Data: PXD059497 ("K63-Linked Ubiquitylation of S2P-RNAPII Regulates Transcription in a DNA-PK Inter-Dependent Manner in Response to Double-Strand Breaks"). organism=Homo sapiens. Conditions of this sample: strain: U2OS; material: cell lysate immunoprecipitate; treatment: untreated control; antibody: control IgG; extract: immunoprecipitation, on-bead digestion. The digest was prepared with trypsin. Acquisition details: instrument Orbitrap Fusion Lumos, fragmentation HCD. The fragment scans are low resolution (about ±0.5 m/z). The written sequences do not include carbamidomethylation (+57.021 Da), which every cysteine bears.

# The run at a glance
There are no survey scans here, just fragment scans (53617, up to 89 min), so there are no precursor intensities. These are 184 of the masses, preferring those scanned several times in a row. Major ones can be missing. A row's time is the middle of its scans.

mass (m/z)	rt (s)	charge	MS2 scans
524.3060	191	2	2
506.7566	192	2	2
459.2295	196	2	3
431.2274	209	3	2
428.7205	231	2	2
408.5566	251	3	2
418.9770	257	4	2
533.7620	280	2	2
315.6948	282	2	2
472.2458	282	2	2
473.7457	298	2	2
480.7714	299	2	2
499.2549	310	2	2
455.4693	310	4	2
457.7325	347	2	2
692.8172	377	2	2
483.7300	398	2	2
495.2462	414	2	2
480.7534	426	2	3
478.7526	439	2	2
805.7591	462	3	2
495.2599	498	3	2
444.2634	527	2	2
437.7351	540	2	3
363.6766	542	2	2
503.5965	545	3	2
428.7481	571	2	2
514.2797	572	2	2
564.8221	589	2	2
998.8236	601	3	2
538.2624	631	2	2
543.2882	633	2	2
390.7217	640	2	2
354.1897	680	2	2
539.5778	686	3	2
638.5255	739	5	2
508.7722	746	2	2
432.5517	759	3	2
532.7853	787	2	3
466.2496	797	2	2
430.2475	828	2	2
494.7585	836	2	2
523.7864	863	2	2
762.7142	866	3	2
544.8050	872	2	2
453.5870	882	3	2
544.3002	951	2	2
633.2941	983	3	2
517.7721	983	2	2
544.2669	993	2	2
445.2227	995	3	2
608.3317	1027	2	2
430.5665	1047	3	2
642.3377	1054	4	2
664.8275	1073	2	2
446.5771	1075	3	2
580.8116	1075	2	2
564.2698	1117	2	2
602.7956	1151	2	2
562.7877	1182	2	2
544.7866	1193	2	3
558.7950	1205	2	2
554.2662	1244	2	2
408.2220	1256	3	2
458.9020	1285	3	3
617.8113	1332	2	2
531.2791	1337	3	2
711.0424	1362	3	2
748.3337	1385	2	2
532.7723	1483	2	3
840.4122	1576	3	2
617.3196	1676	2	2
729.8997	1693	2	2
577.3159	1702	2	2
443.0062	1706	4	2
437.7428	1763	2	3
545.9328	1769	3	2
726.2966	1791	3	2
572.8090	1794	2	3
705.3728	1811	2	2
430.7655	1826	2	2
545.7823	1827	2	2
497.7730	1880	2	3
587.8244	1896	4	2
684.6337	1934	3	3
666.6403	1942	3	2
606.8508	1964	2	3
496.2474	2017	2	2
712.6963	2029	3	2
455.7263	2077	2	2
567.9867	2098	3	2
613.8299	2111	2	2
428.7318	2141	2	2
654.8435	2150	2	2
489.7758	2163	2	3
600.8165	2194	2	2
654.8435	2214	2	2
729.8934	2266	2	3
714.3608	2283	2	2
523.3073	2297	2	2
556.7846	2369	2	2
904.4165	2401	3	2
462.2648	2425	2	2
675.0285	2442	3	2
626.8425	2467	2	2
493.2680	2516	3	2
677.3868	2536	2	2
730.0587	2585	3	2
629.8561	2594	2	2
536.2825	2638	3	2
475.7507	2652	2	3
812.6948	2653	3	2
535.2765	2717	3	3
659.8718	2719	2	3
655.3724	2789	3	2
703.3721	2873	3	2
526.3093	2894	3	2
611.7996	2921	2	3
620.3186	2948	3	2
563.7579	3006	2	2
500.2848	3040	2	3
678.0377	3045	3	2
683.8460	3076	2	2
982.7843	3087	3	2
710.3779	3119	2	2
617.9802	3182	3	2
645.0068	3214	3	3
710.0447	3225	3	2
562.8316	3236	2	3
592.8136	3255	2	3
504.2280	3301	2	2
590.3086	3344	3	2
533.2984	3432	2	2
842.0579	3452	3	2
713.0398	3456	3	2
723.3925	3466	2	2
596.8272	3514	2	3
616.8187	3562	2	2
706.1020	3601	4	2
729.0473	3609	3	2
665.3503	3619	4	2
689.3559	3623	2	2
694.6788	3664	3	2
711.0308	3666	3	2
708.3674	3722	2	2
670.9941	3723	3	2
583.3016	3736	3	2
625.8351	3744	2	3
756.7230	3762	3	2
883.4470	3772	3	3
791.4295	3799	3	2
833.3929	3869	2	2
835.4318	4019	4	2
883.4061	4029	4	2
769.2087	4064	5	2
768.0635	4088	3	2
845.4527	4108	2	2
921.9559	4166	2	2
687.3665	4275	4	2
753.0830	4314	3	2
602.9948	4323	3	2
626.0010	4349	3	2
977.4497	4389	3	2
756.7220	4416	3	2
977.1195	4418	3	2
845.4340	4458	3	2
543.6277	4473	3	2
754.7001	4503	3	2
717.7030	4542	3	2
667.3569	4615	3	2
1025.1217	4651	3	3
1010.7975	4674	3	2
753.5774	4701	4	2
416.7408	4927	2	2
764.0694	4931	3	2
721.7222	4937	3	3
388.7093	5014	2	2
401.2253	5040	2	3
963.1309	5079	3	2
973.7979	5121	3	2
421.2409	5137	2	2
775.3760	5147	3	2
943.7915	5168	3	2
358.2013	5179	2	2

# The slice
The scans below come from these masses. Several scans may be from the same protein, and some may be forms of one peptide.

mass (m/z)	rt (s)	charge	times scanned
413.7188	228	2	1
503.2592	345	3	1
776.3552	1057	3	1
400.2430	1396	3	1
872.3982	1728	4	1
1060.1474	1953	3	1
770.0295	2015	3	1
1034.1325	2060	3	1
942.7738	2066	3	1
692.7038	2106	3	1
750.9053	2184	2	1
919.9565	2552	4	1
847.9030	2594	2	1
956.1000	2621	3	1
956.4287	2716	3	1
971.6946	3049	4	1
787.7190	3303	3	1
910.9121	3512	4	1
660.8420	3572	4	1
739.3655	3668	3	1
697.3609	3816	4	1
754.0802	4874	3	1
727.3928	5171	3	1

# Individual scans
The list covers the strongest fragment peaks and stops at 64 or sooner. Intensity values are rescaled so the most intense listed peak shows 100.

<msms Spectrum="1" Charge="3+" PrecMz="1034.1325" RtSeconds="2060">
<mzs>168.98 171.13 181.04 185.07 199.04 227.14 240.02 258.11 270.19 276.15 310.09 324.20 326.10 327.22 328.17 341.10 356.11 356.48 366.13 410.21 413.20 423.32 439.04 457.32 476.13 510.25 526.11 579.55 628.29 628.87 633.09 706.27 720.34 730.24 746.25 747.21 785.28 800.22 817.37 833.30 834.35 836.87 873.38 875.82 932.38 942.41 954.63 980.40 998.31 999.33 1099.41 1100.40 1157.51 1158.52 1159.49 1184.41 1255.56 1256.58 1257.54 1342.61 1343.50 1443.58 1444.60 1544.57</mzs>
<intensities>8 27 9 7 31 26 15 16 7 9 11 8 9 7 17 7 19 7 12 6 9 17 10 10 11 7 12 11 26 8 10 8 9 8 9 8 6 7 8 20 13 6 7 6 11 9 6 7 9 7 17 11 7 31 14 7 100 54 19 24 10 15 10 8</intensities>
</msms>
Candidate: TPEEGGYSYDISEKTTSPPEVSGYSYEK
P(correct): 0.99
Alternatives: none found
Peak assignments: 171.13 (a2+), 181.04 (b2-H2O+), 199.04 (b2+), 258.11 (y2-H2O+), 276.15 (y2+), 310.09 (b3-H2O+), 328.17 (b3+), 439.04 (y3+), 526.11 (y4+), 628.29 (y11++), 706.27 (a7+ or y19+++), 746.25 (y6+), 833.30 (y7+), 834.35 (y7+ isotope), 836.87 (y15++), 932.38 (y8+), 1099.41 (b10+), 1100.40 (b10+ isotope), 1158.52 (y10+), 1159.49 (y10+ isotope), 1255.56 (y11+), 1256.58 (y11+ isotope), 1342.61 (y12+), 1343.50 (y12+ isotope), 1443.58 (y13+), 1444.60 (y13+ isotope), 1544.57 (y14+)

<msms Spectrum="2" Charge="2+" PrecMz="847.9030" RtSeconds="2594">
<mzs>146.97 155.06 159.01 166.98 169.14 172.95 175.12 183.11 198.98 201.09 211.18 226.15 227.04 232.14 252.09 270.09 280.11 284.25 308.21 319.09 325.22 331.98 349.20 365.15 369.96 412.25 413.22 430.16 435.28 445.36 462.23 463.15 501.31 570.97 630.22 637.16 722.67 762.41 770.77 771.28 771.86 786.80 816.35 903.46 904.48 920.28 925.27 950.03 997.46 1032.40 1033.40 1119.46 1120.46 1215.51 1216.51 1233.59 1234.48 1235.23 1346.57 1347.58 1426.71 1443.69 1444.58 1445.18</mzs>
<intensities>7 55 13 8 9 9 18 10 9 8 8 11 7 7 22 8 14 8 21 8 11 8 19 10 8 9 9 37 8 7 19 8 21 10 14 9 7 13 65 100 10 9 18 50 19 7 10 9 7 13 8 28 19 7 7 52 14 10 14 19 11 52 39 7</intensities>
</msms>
Candidate: PGPPLNSESGEEAPTGR
P(correct): 0.99
Alternatives: none found
Peak assignments: 155.06 (b2+), 175.12 (y1+), 232.14 (y2+), 252.09 (b3+), 349.20 (b4+), 412.25 (y4-H2O+), 413.22 (y4-NH3+), 430.16 (y4+), 462.23 (b5+), 463.15 (b5+ isotope), 501.31 (y5+), 630.22 (y6+), 771.28 (y15++), 816.35 (y8+), 903.46 (y9+), 904.48 (y9+ isotope), 1032.40 (y10+), 1033.40 (y10+ isotope), 1119.46 (y11+), 1120.46 (y11+ isotope), 1215.51 (y12-H2O+), 1216.51 (y12-NH3+), 1233.59 (y12+), 1234.48 (y12+ isotope), 1346.57 (y13+), 1426.71 (y14-NH3+), 1443.69 (y14+), 1444.58 (y14+ isotope)

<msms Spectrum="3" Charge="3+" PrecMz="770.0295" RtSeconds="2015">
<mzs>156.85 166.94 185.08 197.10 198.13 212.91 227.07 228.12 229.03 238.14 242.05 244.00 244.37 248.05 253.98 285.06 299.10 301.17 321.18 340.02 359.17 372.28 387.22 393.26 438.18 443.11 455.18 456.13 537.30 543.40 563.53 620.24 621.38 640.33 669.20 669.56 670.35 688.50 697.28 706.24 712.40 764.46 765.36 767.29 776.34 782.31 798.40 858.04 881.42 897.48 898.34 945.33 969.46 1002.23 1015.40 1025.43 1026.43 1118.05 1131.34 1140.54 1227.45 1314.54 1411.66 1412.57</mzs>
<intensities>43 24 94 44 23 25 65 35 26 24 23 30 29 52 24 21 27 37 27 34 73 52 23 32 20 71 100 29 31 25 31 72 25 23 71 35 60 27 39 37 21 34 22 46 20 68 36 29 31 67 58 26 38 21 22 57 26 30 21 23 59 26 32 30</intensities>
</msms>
Candidate: VKGSAPEIDPSSDGSNFGWETK
P(correct): 0.99
Alternatives: none found
Peak assignments: 248.05 (y2+), 285.06 (b3+), 372.28 (b4+), 443.11 (b5+), 620.24 (y5+), 621.38 (y5+ isotope), 669.20 (b7+), 706.24 (y13++), 767.29 (y6+), 782.31 (b8+), 881.42 (y7+), 897.48 (b9+), 1025.43 (y9+), 1026.43 (y9+ isotope), 1140.54 (y10+), 1227.45 (y11+), 1314.54 (y12+), 1411.66 (y13+), 1412.57 (y13+ isotope)

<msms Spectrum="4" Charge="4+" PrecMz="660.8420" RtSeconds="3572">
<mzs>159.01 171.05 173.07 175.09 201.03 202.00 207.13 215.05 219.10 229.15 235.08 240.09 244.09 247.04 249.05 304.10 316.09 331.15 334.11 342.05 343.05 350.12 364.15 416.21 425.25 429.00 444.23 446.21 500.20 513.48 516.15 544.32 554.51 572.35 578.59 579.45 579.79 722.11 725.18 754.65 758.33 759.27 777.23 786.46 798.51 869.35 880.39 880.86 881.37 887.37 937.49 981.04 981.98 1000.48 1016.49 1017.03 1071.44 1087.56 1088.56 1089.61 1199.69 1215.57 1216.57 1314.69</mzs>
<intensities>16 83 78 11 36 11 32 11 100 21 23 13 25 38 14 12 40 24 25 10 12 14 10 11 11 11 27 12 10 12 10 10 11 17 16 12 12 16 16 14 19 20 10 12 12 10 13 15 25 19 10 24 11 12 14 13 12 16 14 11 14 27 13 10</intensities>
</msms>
Candidate: DMSLYASLTSEKVQSLEGEKLSPK
P(correct): 0.99
Alternatives: none found
Peak assignments: 219.10 (a2+), 244.09 (y2+), 247.04 (b2+), 316.09 (b3-H2O+), 331.15 (y3+), 334.11 (b3+), 444.23 (y4+), 544.32 (y10++), 572.35 (y5+), 722.11 (y13++), 758.33 (y7+), 786.46 (y14++), 880.39 (y16++), 881.37 (b8+), 887.37 (y8+), 937.49 (y17++), 1000.48 (y9+), 1016.49 (y19++), 1087.56 (y10+), 1215.57 (y11+), 1216.57 (y11+ isotope), 1314.69 (y12+)

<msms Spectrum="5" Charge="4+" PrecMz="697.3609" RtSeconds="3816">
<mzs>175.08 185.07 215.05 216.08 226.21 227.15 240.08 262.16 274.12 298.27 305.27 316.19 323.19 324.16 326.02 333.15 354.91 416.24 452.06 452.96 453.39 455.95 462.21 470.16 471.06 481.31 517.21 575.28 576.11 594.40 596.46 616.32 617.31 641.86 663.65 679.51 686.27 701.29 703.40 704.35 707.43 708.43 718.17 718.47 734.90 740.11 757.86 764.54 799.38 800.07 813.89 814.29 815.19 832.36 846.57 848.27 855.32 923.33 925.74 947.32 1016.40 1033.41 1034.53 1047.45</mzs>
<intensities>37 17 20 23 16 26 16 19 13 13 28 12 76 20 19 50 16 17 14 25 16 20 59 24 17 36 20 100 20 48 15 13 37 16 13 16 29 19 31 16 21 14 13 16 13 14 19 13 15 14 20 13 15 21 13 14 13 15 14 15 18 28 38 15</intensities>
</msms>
Candidate: ANHFFTVTDPRNILLTNEQLESAR
P(correct): 0.99
Alternatives: none found
Peak assignments: 175.08 (y1+), 323.19 (b3+), 333.15 (y3+), 462.21 (y4+), 470.16 (b4+), 517.21 (b9++), 575.28 (y5+), 576.11 (y5+ isotope), 617.31 (b5+), 686.27 (y6-NH3+), 701.29 (b6-NH3+ or b12++), 703.40 (y6+), 704.35 (y6+ isotope), 757.86 (b13++), 799.38 (b7-H2O+), 813.89 (b14++), 832.36 (y7+), 1016.40 (b9-NH3+), 1033.41 (b9+), 1047.45 (y9+)

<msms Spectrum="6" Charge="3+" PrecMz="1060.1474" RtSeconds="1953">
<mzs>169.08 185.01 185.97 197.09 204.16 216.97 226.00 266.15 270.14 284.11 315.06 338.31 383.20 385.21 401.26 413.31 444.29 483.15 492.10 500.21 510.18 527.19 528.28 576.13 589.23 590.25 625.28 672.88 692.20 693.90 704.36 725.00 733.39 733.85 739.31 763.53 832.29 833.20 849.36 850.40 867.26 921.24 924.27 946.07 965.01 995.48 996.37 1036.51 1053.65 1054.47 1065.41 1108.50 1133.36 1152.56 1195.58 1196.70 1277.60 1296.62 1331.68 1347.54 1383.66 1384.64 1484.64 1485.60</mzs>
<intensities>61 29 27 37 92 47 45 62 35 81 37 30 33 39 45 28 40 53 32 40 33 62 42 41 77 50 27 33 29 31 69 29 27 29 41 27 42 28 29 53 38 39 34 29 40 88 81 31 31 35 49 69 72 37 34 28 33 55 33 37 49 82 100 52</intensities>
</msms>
Candidate: SGKQGS(ph)PDQVSPVSEMTSTSLYQDKQEGK
P(correct): 0.85
Alternatives: S(ph)GKQGSPDQVSPVSEMTSTSLYQDKQEGK, probability 0.05
Peak assignments (best match): 204.16 (y2+), 383.20 (b4-H2O+), 401.26 (b4+), 483.15 (b9++), 527.19 (b11-H3PO4++ or b6-H3PO4+), 589.23 (y5+), 625.28 (b6+ or b13-H3PO4++), 692.20 (y12++), 704.36 (y6+), 733.39 (b15-H3PO4++), 739.31 (b8-H3PO4+), 832.29 (y7+), 833.20 (y7+ isotope), 849.36 (b17-H3PO4++), 995.48 (y8+), 1054.47 (prec-H2O+++), 1108.50 (y9+), 1195.58 (y10+), 1196.70 (y10+ isotope), 1277.60 (y23++), 1296.62 (y11+), 1347.54 (b13+), 1383.66 (y12+), 1484.64 (y13+), 1485.60 (y13+ isotope)

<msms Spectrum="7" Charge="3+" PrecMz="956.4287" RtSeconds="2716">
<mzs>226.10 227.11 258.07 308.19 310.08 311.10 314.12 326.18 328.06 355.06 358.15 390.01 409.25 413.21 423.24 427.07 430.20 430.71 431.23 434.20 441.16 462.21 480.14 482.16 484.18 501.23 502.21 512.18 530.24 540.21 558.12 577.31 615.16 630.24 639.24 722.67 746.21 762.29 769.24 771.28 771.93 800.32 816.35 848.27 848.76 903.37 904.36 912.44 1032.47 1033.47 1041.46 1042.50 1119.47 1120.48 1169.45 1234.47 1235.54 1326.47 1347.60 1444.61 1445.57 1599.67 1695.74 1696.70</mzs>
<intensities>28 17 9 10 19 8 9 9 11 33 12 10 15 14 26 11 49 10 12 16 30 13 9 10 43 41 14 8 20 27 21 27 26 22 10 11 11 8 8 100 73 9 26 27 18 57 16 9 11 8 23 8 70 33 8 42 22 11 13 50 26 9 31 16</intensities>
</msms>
Relative to scan 2, the neutral mass is about 1172.47 Da heavier. Recurring here: that scan's y4+, y5+, y6+, y8+, y9+, y10+, y11+ and y15++. Moved by the same mass: that scan's y1+ to 1347.60 (y13+ here).
Candidate: MPETVPQEEMPGPPLN(deam)SESGEEAPTGR
P(correct): 0.95
Alternatives: none found
Peak assignments: 358.15 (b3+), 413.21 (y4-NH3+), 430.20 (y4+), 441.16 (b4-H2O+), 484.18 (y5-NH3+), 501.23 (y5+), 502.21 (y5+ isotope), 530.24 (a5+), 540.21 (b5-H2O+), 558.12 (b5+), 630.24 (y6+), 722.67 (y14++), 762.29 (y15-H2O++), 771.28 (y15++), 800.32 (y16++), 816.35 (y8+), 848.27 (y17++), 903.37 (y9+), 904.36 (y9+ isotope), 912.44 (b8+), 1032.47 (y10+), 1033.47 (y10+ isotope), 1041.46 (b9+), 1042.50 (b9+ isotope), 1119.47 (y11+), 1120.48 (y11+ isotope), 1234.47 (y12+), 1235.54 (y12+ isotope), 1326.47 (b12+), 1347.60 (y13+), 1444.61 (y14+), 1445.57 (y14+ isotope), 1695.74 (y17+), 1696.70 (y17+ isotope)

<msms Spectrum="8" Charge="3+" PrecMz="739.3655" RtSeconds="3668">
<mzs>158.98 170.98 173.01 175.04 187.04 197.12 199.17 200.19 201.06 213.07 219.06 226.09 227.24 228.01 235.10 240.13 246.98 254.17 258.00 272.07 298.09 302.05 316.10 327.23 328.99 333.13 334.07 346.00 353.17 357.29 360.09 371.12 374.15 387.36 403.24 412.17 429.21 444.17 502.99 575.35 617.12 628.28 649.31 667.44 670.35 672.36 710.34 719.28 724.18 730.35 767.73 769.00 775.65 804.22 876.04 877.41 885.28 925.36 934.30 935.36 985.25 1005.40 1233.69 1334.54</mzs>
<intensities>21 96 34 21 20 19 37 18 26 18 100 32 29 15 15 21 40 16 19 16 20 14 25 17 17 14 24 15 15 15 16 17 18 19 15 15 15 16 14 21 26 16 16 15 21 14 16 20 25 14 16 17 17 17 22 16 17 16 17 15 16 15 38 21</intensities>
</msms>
Candidate: DMSLYASLTSEKVQSLEGEK selected as M+1
P(correct): 0.99
Alternatives: none found
Peak assignments: 219.06 (a2+), 246.98 (b2+), 316.10 (b3-H2O+ or y3-NH3+), 333.13 (y3+), 334.07 (b3+), 412.17 (y11+++), 429.21 (b4-H2O+), 444.17 (y4-H2O+), 575.35 (y5+), 628.28 (y17+++), 767.73 (y14++), 877.41 (b16++), 885.28 (y16++), 985.25 (y18++), 1233.69 (y11+), 1334.54 (y12+)

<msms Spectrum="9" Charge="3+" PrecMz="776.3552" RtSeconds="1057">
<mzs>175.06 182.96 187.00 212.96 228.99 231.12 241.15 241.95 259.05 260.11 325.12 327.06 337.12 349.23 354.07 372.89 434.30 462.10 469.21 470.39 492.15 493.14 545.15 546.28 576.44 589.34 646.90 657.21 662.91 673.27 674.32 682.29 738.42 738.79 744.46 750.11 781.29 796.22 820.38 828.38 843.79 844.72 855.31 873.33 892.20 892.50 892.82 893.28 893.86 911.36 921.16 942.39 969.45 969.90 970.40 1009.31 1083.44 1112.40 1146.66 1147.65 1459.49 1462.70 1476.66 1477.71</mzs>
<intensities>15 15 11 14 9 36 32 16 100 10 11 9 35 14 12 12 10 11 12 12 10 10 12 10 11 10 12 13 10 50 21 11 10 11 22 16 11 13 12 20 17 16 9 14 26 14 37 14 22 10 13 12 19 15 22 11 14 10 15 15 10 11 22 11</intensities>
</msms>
Candidate: EEMPGPPLNSESGEEAPTGRDK
P(correct): 0.99
Alternatives: none found
Peak assignments: 231.12 (a2+), 241.15 (b2-H2O+), 259.05 (b2+), 337.12 (y6++), 372.89 (y7++), 469.21 (b4-H2O+), 576.44 (y5+), 646.90 (y19+++), 673.27 (y6+), 674.32 (y6+ isotope), 682.29 (y13++), 738.42 (b7+), 738.79 (y14++), 744.46 (y7+), 843.79 (y16++), 873.33 (y8+), 892.82 (y17++), 921.16 (y18++), 969.45 (y19++), 1146.66 (y11+), 1476.66 (y14+), 1477.71 (y14+ isotope)

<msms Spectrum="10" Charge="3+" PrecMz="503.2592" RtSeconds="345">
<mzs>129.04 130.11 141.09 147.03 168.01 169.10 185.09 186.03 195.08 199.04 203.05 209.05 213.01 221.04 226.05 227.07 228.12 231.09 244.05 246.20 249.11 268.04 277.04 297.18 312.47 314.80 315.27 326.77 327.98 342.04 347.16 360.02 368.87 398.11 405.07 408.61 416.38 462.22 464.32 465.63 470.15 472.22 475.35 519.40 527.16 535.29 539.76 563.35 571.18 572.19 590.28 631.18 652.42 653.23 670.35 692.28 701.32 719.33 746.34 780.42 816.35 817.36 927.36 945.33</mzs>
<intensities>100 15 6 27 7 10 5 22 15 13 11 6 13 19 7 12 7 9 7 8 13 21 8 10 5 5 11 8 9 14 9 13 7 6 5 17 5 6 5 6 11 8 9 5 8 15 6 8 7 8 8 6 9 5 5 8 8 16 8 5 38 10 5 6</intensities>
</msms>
Candidate: GKETFEPEDKTVK
P(correct): 0.99
Alternatives: none found
Peak assignments: 129.04 (y1-H2O+), 147.03 (y1+), 168.01 (b2-H2O+), 169.10 (b2-NH3+), 186.03 (b2+), 246.20 (y2+), 297.18 (b3-H2O+), 347.16 (y3+), 360.02 (y6++), 398.11 (b4-H2O+), 408.61 (y7++), 475.35 (y4+), 563.35 (b5+), 590.28 (y5+), 692.28 (b6+), 701.32 (y6-H2O+), 719.33 (y6+), 816.35 (y7+), 817.36 (y7+ isotope), 927.36 (y8-H2O+), 945.33 (y8+)

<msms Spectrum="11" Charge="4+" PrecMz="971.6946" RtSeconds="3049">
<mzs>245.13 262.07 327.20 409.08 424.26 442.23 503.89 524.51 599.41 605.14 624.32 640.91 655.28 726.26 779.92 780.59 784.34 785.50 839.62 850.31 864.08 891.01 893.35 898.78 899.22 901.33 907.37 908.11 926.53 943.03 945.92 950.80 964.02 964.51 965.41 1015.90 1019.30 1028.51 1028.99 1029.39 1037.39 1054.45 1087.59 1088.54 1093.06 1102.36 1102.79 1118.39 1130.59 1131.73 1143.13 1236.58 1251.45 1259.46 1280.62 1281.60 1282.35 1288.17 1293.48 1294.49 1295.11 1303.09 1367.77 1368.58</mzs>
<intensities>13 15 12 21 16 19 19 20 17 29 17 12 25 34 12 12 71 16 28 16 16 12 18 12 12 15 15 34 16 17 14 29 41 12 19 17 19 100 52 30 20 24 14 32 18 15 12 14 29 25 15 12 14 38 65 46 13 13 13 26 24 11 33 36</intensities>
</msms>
Candidate: SRTPVQDHRSEQSSMSIEFGQESPEQSLAMDFSR
P(correct): 0.99
Alternatives: none found
Peak assignments: 245.13 (y2-NH3+), 262.07 (y2+), 327.20 (b3-H2O+), 409.08 (y3+), 424.26 (b4-H2O+), 442.23 (b4+), 640.91 (y11++), 655.28 (y5+), 726.26 (y6+), 784.34 (b7+), 785.50 (b7+ isotope), 864.08 (b15++), 901.33 (b24+++), 907.37 (b16++), 926.53 (y8+), 964.02 (b17++), 1015.90 (b27+++), 1028.51 (b18++), 1037.39 (y9-NH3+), 1054.45 (y9+), 1093.06 (b19-H2O++), 1102.36 (b19++), 1130.59 (b20++), 1259.46 (b22++), 1280.62 (y11+), 1281.60 (y11+ isotope), 1293.48 (b11+), 1367.77 (y12+)

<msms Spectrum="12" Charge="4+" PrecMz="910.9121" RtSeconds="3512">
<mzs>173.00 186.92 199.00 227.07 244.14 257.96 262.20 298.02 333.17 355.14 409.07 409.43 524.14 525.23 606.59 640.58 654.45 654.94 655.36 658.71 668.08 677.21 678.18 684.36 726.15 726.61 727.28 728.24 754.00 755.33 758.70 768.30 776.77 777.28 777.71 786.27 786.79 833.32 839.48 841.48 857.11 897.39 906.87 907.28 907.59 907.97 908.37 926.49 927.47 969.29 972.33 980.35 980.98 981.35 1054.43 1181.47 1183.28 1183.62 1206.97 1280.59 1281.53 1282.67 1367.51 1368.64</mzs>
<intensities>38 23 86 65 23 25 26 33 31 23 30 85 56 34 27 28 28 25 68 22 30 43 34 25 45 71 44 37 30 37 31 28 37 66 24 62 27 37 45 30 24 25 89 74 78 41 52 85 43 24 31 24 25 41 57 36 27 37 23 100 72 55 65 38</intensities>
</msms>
Relative to scan 11, the neutral mass is about 243.13 Da lighter. Shared peaks include scan 11's y2+, y3+, y5+, y6+, y8+, y9+, y11+ and y12+. Moved by the same mass, divided by the ion's charge: that scan's b4+ to 199.00 (b2+ here), b18++ to 907.28 (b16++ here), b19++ to 980.35 (b17++ here).
Candidate: TPVQDHRSEQSSMSIEFGQESPEQSLAMDFSR
P(correct): 0.99
Alternatives: none found
Peak assignments: 199.00 (b2+), 244.14 (y2-H2O+), 262.20 (y2+), 298.02 (b3+), 409.43 (y3+), 524.14 (y4+), 655.36 (y5+), 684.36 (y12++), 726.15 (y6+), 839.48 (y7+), 841.48 (y15++), 907.28 (b16++), 926.49 (y8+), 927.47 (y8+ isotope), 980.35 (b17++), 1054.43 (y9+), 1181.47 (b21++), 1183.62 (y10+), 1280.59 (y11+), 1281.53 (y11+ isotope), 1367.51 (y12+), 1368.64 (y12+ isotope)

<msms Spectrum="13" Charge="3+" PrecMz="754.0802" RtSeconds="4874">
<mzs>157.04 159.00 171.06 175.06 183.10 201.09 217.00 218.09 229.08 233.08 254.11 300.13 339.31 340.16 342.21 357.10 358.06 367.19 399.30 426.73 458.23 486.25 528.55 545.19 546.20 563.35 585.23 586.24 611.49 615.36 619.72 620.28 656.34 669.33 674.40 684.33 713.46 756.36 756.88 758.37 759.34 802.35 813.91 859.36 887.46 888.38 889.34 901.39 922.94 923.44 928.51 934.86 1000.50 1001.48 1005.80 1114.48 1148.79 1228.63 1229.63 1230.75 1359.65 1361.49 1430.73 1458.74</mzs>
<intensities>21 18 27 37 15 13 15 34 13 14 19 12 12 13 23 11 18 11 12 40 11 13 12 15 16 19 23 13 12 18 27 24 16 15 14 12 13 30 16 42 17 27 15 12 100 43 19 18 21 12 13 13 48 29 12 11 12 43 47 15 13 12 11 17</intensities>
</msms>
Candidate: YLRIPDEIIDMVKEEVVAK
P(correct): 0.99
Alternatives: none found
Peak assignments: 201.09 (y2-NH3+), 217.00 (b3++), 218.09 (y2+), 300.13 (y3-NH3+), 545.19 (y5+), 546.20 (b4+), 656.34 (y6-H2O+), 674.40 (y6+), 758.37 (b6+), 759.34 (b6+ isotope), 802.35 (y7+), 887.46 (b7+), 888.38 (b7+ isotope), 901.39 (y8+), 922.94 (b15++), 1000.50 (b8+), 1001.48 (b8+ isotope), 1228.63 (b10+), 1359.65 (b11+), 1458.74 (b12+)

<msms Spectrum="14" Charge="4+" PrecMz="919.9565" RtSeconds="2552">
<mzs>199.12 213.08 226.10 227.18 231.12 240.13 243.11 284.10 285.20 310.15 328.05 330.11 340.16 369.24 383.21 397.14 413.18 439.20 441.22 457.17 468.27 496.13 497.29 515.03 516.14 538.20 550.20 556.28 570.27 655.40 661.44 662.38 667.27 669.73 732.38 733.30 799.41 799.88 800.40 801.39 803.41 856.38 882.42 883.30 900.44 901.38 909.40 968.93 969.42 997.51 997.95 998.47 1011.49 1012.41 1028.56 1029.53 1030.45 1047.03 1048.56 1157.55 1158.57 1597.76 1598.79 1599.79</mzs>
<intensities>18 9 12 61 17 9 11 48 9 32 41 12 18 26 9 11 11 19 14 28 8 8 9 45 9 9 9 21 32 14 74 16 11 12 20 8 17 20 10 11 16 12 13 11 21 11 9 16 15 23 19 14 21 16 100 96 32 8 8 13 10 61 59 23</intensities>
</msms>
Candidate: EKQQDATVEPETEVVGPELPDDLEPQAAPTSTKK
P(correct): 0.90
Alternatives: none found
Peak assignments: 240.13 (b2-H2O+), 369.24 (b3-NH3+), 497.29 (b4-NH3+), 515.03 (y10++ or b9++), 661.44 (y6+), 662.38 (y6+ isotope), 732.38 (y7+), 733.30 (y7+ isotope), 799.41 (y15++), 801.39 (b7+), 803.41 (y8+), 882.42 (b8-H2O+), 900.44 (b8+), 901.38 (b8+ isotope), 968.93 (y18++), 997.51 (y19++), 1028.56 (y10+), 1047.03 (y20++), 1157.55 (y11+), 1158.57 (y11+ isotope), 1597.76 (y15+), 1598.79 (y15+ isotope)

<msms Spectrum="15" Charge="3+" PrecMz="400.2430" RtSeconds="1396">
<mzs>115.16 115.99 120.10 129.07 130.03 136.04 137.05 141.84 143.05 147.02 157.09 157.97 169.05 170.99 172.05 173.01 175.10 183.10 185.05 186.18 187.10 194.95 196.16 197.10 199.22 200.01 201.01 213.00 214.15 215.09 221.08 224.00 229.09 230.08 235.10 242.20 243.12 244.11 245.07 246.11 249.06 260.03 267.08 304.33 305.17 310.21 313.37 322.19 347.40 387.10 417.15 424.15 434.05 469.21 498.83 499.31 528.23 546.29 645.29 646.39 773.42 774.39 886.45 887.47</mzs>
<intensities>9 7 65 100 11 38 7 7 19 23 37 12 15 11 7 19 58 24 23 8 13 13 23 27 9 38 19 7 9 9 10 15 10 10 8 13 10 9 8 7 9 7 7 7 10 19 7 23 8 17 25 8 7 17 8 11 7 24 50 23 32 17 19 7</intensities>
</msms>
Candidate: LAQLKVELER
P(correct): 0.99
Alternatives: none found
Peak assignments: 157.09 (a2+ or y1-H2O+), 175.10 (y1+), 185.05 (b2+), 387.10 (y6++), 417.15 (y3+), 528.23 (y4-H2O+), 546.29 (y4+), 645.29 (y5+), 646.39 (y5+ isotope), 773.42 (y6+), 774.39 (y6+ isotope), 886.45 (y7+), 887.47 (y7+ isotope)

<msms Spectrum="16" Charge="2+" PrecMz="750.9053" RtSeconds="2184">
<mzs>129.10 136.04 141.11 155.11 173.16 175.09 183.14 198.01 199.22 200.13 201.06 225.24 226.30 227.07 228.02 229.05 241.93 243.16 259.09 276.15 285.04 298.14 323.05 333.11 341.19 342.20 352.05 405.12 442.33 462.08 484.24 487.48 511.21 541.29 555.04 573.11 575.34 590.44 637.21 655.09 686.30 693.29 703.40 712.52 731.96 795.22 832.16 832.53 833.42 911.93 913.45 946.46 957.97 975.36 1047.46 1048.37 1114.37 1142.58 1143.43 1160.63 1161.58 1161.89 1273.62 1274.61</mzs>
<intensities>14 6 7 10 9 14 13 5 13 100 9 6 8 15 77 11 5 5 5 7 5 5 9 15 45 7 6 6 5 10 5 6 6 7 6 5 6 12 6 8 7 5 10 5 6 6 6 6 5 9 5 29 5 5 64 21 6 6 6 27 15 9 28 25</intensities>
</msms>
Against scan 5, the neutral mass is about 1285.62 Da lighter. The peaks in common include scan 5's y1+, y3+, y4+, y5+, y6+, y7+ and y9+.
Candidate: NILLTNEQLESAR
P(correct): 0.99
Alternatives: none found
Peak assignments: 175.09 (y1+), 200.13 (a2+), 228.02 (b2+), 323.05 (b3-H2O+), 333.11 (y3+), 341.19 (b3+), 462.08 (y4+), 575.34 (y5+), 637.21 (y11++), 686.30 (y6-NH3+), 703.40 (y6+), 832.53 (y7+), 946.46 (y8+), 1047.46 (y9+), 1048.37 (y9+ isotope), 1142.58 (y10-H2O+), 1160.63 (y10+), 1161.58 (y10+ isotope), 1273.62 (y11+), 1274.61 (y11+ isotope)

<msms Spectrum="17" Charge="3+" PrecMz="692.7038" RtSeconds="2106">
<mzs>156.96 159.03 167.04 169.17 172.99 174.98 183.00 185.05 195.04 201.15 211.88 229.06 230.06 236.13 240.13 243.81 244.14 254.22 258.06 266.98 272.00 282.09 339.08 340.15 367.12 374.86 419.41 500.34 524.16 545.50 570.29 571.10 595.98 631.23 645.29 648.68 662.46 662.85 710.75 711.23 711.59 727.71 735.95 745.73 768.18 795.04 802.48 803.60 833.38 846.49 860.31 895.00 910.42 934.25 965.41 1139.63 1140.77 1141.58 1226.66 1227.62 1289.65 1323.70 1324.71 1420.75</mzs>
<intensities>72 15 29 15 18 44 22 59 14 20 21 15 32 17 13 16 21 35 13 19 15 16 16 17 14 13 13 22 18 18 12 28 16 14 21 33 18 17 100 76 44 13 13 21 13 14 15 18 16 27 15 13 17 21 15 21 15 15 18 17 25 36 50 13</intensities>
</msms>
Candidate: SPSLSPSPPSPLEKTPLGER
P(correct): 0.99
Alternatives: none found
Peak assignments: 156.96 (a2+ or y1-H2O+), 167.04 (b2-H2O+), 174.98 (y1+), 185.05 (b2+), 244.14 (a3+), 272.00 (b3+), 367.12 (b4-H2O+), 570.29 (y10++), 662.46 (y12++), 710.75 (y13++), 846.49 (y16++), 1139.63 (y10+), 1140.77 (y10+ isotope), 1226.66 (y11+), 1227.62 (y11+ isotope), 1323.70 (y12+), 1420.75 (y13+)

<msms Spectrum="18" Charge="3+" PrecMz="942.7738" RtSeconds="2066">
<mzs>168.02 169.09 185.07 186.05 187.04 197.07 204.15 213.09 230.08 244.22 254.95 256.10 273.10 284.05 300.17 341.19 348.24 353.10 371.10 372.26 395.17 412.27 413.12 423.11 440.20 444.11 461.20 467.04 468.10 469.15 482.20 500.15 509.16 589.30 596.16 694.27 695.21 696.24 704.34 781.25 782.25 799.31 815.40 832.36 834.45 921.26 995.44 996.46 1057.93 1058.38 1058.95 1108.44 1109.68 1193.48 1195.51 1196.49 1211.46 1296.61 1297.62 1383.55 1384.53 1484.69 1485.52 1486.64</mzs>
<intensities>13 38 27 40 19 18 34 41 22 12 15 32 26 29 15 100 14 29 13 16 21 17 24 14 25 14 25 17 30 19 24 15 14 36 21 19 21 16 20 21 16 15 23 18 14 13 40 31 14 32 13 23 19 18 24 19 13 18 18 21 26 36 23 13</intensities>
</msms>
Relative to scan 6, this peptide measures about 352.12 Da lighter. Recurring here: scan 6's y5+, y6+, y7+, y9+, y10+, y11+, y12+ and y13+.
Candidate: QGSPDQVSPVSEMTSTSLYQDKQEGK
P(correct): 0.99
Alternatives: none found
Peak assignments: 168.02 (b2-H2O+), 169.09 (b2-NH3+), 186.05 (b2+), 204.15 (y2+), 256.10 (b3-NH3+), 273.10 (b3+), 353.10 (b4-NH3+), 461.20 (y4+), 468.10 (b5-NH3+), 589.30 (y5+), 596.16 (b6-NH3+), 694.27 (b7-H2O+), 695.21 (b7-NH3+), 704.34 (y6+), 781.25 (b8-H2O+ or y21+++), 799.31 (b8+), 815.40 (y7-NH3+), 832.36 (y7+), 995.44 (y8+ or b10+), 1058.38 (y19++), 1108.44 (y9+), 1193.48 (b12-H2O+), 1195.51 (y10+), 1196.49 (y10+ isotope), 1211.46 (b12+), 1296.61 (y11+), 1297.62 (y11+ isotope), 1383.55 (y12+), 1484.69 (y13+), 1485.52 (y13+ isotope)

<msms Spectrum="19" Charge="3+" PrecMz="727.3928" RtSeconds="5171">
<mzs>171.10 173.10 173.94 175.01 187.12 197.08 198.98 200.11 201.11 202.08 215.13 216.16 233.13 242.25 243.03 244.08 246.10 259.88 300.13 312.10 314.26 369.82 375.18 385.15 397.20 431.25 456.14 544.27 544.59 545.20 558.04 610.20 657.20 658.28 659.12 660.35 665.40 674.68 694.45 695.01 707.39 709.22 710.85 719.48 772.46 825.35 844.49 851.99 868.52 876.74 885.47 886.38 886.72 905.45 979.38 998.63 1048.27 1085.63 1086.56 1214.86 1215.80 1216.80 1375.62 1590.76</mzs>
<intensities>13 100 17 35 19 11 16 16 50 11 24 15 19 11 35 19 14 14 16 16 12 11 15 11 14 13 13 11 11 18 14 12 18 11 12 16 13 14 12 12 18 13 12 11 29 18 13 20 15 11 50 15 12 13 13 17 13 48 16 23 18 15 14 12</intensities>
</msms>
Candidate: SIIEFGSTMESILLDIKQR
P(correct): 0.99
Alternatives: none found
Peak assignments: 173.10 (a2+), 175.01 (y1+), 201.11 (b2+), 314.26 (b3+), 431.25 (y3+), 544.27 (y4+), 772.46 (y6+), 868.52 (y7-NH3+), 885.47 (y7+), 886.38 (y7+ isotope), 998.63 (y8+), 1085.63 (y9+), 1086.56 (y9+ isotope), 1590.76 (y14+)

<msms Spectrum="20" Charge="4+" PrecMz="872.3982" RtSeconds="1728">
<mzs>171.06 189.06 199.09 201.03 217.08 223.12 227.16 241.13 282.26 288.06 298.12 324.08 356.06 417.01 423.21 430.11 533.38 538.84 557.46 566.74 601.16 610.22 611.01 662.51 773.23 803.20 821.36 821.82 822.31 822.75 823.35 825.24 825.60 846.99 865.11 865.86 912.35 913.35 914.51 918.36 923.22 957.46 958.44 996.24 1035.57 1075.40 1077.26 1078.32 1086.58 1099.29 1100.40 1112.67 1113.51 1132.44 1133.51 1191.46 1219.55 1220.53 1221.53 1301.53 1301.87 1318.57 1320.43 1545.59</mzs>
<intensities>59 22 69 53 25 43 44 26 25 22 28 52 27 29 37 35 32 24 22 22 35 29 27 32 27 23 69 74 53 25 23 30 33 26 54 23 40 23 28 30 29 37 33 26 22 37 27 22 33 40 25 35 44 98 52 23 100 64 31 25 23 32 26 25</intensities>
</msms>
Compared with scan 1, the neutral mass is about 386.19 Da heavier. Shared peaks include that scan's b2+ and b10+. Moved by the same mass: that scan's y2+ to 662.51 (y5+ here), y3+ to 825.60 (y6+ here), y4+ to 912.35 (y7+ here), y6+ to 1132.44 (y9+ here), y7+ to 1219.55 (y10+ here).
Candidate: TPEEGGYSYDISEKTTSPPEVSGYSYEKTER
P(correct): 0.99
Alternatives: none found
Peak assignments: 171.06 (a2+), 199.09 (b2+), 533.38 (y4+), 566.74 (y9++), 610.22 (y10++), 662.51 (y5+), 803.20 (b8-H2O+), 821.36 (b8+), 825.60 (y6+), 865.11 (y15++), 912.35 (y7+), 913.35 (y7+ isotope), 914.51 (b17-H2O++), 923.22 (b17++), 1075.40 (y8+), 1099.29 (b10+), 1100.40 (b10+ isotope), 1132.44 (y9+), 1133.51 (y9+ isotope), 1219.55 (y10+), 1220.53 (y10+ isotope), 1301.53 (y11-NH3+), 1318.57 (y11+)

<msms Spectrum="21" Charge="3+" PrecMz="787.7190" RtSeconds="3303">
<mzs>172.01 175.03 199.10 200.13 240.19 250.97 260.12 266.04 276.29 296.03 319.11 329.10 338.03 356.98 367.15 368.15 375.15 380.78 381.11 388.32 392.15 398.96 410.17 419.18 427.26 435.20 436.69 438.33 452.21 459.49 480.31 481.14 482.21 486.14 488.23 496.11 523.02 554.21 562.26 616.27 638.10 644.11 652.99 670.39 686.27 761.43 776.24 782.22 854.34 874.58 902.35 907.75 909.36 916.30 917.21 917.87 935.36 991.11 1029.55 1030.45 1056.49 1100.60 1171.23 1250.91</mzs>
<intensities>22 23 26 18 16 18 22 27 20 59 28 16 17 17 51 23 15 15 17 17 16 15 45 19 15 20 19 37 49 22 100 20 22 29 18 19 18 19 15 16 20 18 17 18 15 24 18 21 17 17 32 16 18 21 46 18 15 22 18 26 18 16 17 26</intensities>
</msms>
Candidate: TGHAIPPSQLDSQIDDFTGFSK
P(correct): 0.85
Alternatives: something unlisted, probability 0.15
Peak assignments: 296.03 (b3+), 367.15 (b4+), 381.11 (y3+), 438.33 (y4+), 452.21 (a5+), 480.31 (b5+), 481.14 (b5+ isotope), 686.27 (y6+), 761.43 (b8+), 916.30 (y8+), 991.11 (b19++), 1029.55 (y9+)

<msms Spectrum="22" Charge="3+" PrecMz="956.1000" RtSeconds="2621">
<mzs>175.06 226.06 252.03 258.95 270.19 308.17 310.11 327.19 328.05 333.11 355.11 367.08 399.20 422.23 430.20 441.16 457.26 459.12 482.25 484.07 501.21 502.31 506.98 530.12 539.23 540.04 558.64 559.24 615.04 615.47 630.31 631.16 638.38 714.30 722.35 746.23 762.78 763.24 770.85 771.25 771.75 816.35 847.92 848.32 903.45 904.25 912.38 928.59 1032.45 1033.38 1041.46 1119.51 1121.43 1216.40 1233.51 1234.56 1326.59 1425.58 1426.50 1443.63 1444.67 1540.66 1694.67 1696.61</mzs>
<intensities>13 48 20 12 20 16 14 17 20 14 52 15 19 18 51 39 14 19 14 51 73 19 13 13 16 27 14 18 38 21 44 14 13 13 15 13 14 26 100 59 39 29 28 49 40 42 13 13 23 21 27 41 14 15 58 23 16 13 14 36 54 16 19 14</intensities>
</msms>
Relative to scan 7, the neutral mass is about 0.99 Da lighter. Shared peaks include that scan's y6+, y8+, y9+, y10+, y11+, y14++, y15++ and y17++.
Candidate: MPETVPQEEMPGPPLNSESGEEAPTGR
P(correct): 0.99
Alternatives: none found
Peak assignments: 175.06 (y1+), 333.11 (y3+), 430.20 (y4+), 441.16 (b4-H2O+), 459.12 (b4+), 501.21 (y5+), 502.31 (y5+ isotope), 630.31 (y6+), 631.16 (y6+ isotope), 722.35 (y14++), 770.85 (y15++), 816.35 (y8+), 848.32 (y17++), 903.45 (y9+), 912.38 (b8+), 1032.45 (y10+), 1041.46 (b9+), 1119.51 (y11+), 1216.40 (y12-NH3+), 1233.51 (y12+), 1234.56 (y12+ isotope), 1326.59 (b12+), 1443.63 (y14+), 1540.66 (y15+), 1694.67 (y17+)

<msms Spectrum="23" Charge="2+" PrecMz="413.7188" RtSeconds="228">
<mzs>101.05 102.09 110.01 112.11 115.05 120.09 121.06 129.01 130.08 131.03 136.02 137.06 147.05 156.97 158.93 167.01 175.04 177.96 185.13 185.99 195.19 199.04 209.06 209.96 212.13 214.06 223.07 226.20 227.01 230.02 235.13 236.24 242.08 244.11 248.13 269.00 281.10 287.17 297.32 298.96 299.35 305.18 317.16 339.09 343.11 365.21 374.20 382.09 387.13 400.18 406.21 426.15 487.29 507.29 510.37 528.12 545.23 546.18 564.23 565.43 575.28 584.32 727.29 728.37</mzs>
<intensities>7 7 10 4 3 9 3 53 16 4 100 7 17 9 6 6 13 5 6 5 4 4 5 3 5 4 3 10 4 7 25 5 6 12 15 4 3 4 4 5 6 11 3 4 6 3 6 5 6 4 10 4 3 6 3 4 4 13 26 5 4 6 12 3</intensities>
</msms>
Candidate: VYGTTGTK
P(correct): 0.99
Alternatives: none found
Peak assignments: 129.01 (y1-H2O+), 136.02 (immonium Y), 147.05 (y1+), 235.13 (a2+), 248.13 (y2+), 287.17 (y3-H2O+), 305.18 (y3+), 406.21 (y4+), 507.29 (y5+), 546.18 (y6-H2O+), 564.23 (y6+), 727.29 (y7+), 728.37 (y7+ isotope)

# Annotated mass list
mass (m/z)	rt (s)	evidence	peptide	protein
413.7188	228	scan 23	VYGTTGTK	FIP1L1
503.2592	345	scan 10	GKETFEPEDKTVK	POLR1G
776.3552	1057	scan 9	EEMPGPPLNSESGEEAPTGRDK	POLR1G
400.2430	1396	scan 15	LAQLKVELER	PPP1R12C
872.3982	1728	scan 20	TPEEGGYSYDISEKTTSPPEVSGYSYEKTER	MAP1B
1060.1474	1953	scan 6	SGKQGS(ph)PDQVSPVSEMTSTSLYQDKQEGK (site uncertain)	MAP1B
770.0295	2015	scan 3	VKGSAPEIDPSSDGSNFGWETK	KMT2E
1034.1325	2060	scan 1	TPEEGGYSYDISEKTTSPPEVSGYSYEK	MAP1B
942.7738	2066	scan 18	QGSPDQVSPVSEMTSTSLYQDKQEGK	MAP1B
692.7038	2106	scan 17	SPSLSPSPPSPLEKTPLGER	MAP1B
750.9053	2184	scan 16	NILLTNEQLESAR	SFXN1
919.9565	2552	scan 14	EKQQDATVEPETEVVGPELPDDLEPQAAPTSTKK	POLR1G
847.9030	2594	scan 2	PGPPLNSESGEEAPTGR	POLR1G
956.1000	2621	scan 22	MPETVPQEEMPGPPLNSESGEEAPTGR	POLR1G
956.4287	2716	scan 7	MPETVPQEEMPGPPLN(deam)SESGEEAPTGR	POLR1G
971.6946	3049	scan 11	SRTPVQDHRSEQSSMSIEFGQESPEQSLAMDFSR	MAP1B
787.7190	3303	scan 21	TGHAIPPSQLDSQIDDFTGFSK	CT45A10 (or a close relative)
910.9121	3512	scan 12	TPVQDHRSEQSSMSIEFGQESPEQSLAMDFSR	MAP1B
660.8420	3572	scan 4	DMSLYASLTSEKVQSLEGEKLSPK	MAP1B
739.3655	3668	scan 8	DMSLYASLTSEKVQSLEGEK selected as M+1	MAP1B
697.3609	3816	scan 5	ANHFFTVTDPRNILLTNEQLESAR	SFXN1
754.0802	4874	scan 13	YLRIPDEIIDMVKEEVVAK	LSM4
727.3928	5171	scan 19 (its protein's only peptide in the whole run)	SIIEFGSTMESILLDIKQR	FAM111A (rests on one peptide)

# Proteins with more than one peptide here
- Scans 1, 4, 6, 8, 11, 12, 17, 18 and 20: 9 peptides of Microtubule-associated protein 1B (MAP1B, P46821). These scans cover residues 1256-1275, 1433-1461, 1631-1664, 1758-1781 and 1949-1979 of its 2468 residues.
- Scans 2, 7, 9, 10, 14 and 22: 5 peptides of DNA-directed RNA polymerase I subunit RPA34 (POLR1G, O15446). These scans cover residues 258-270, 390-423 and 472-500 of its 510 residues.
- Scans 5 and 16: 2 peptides of Sideroflexin-1 (SFXN1, Q9H9B4). These scans cover residues 25-48 of its 322 residues.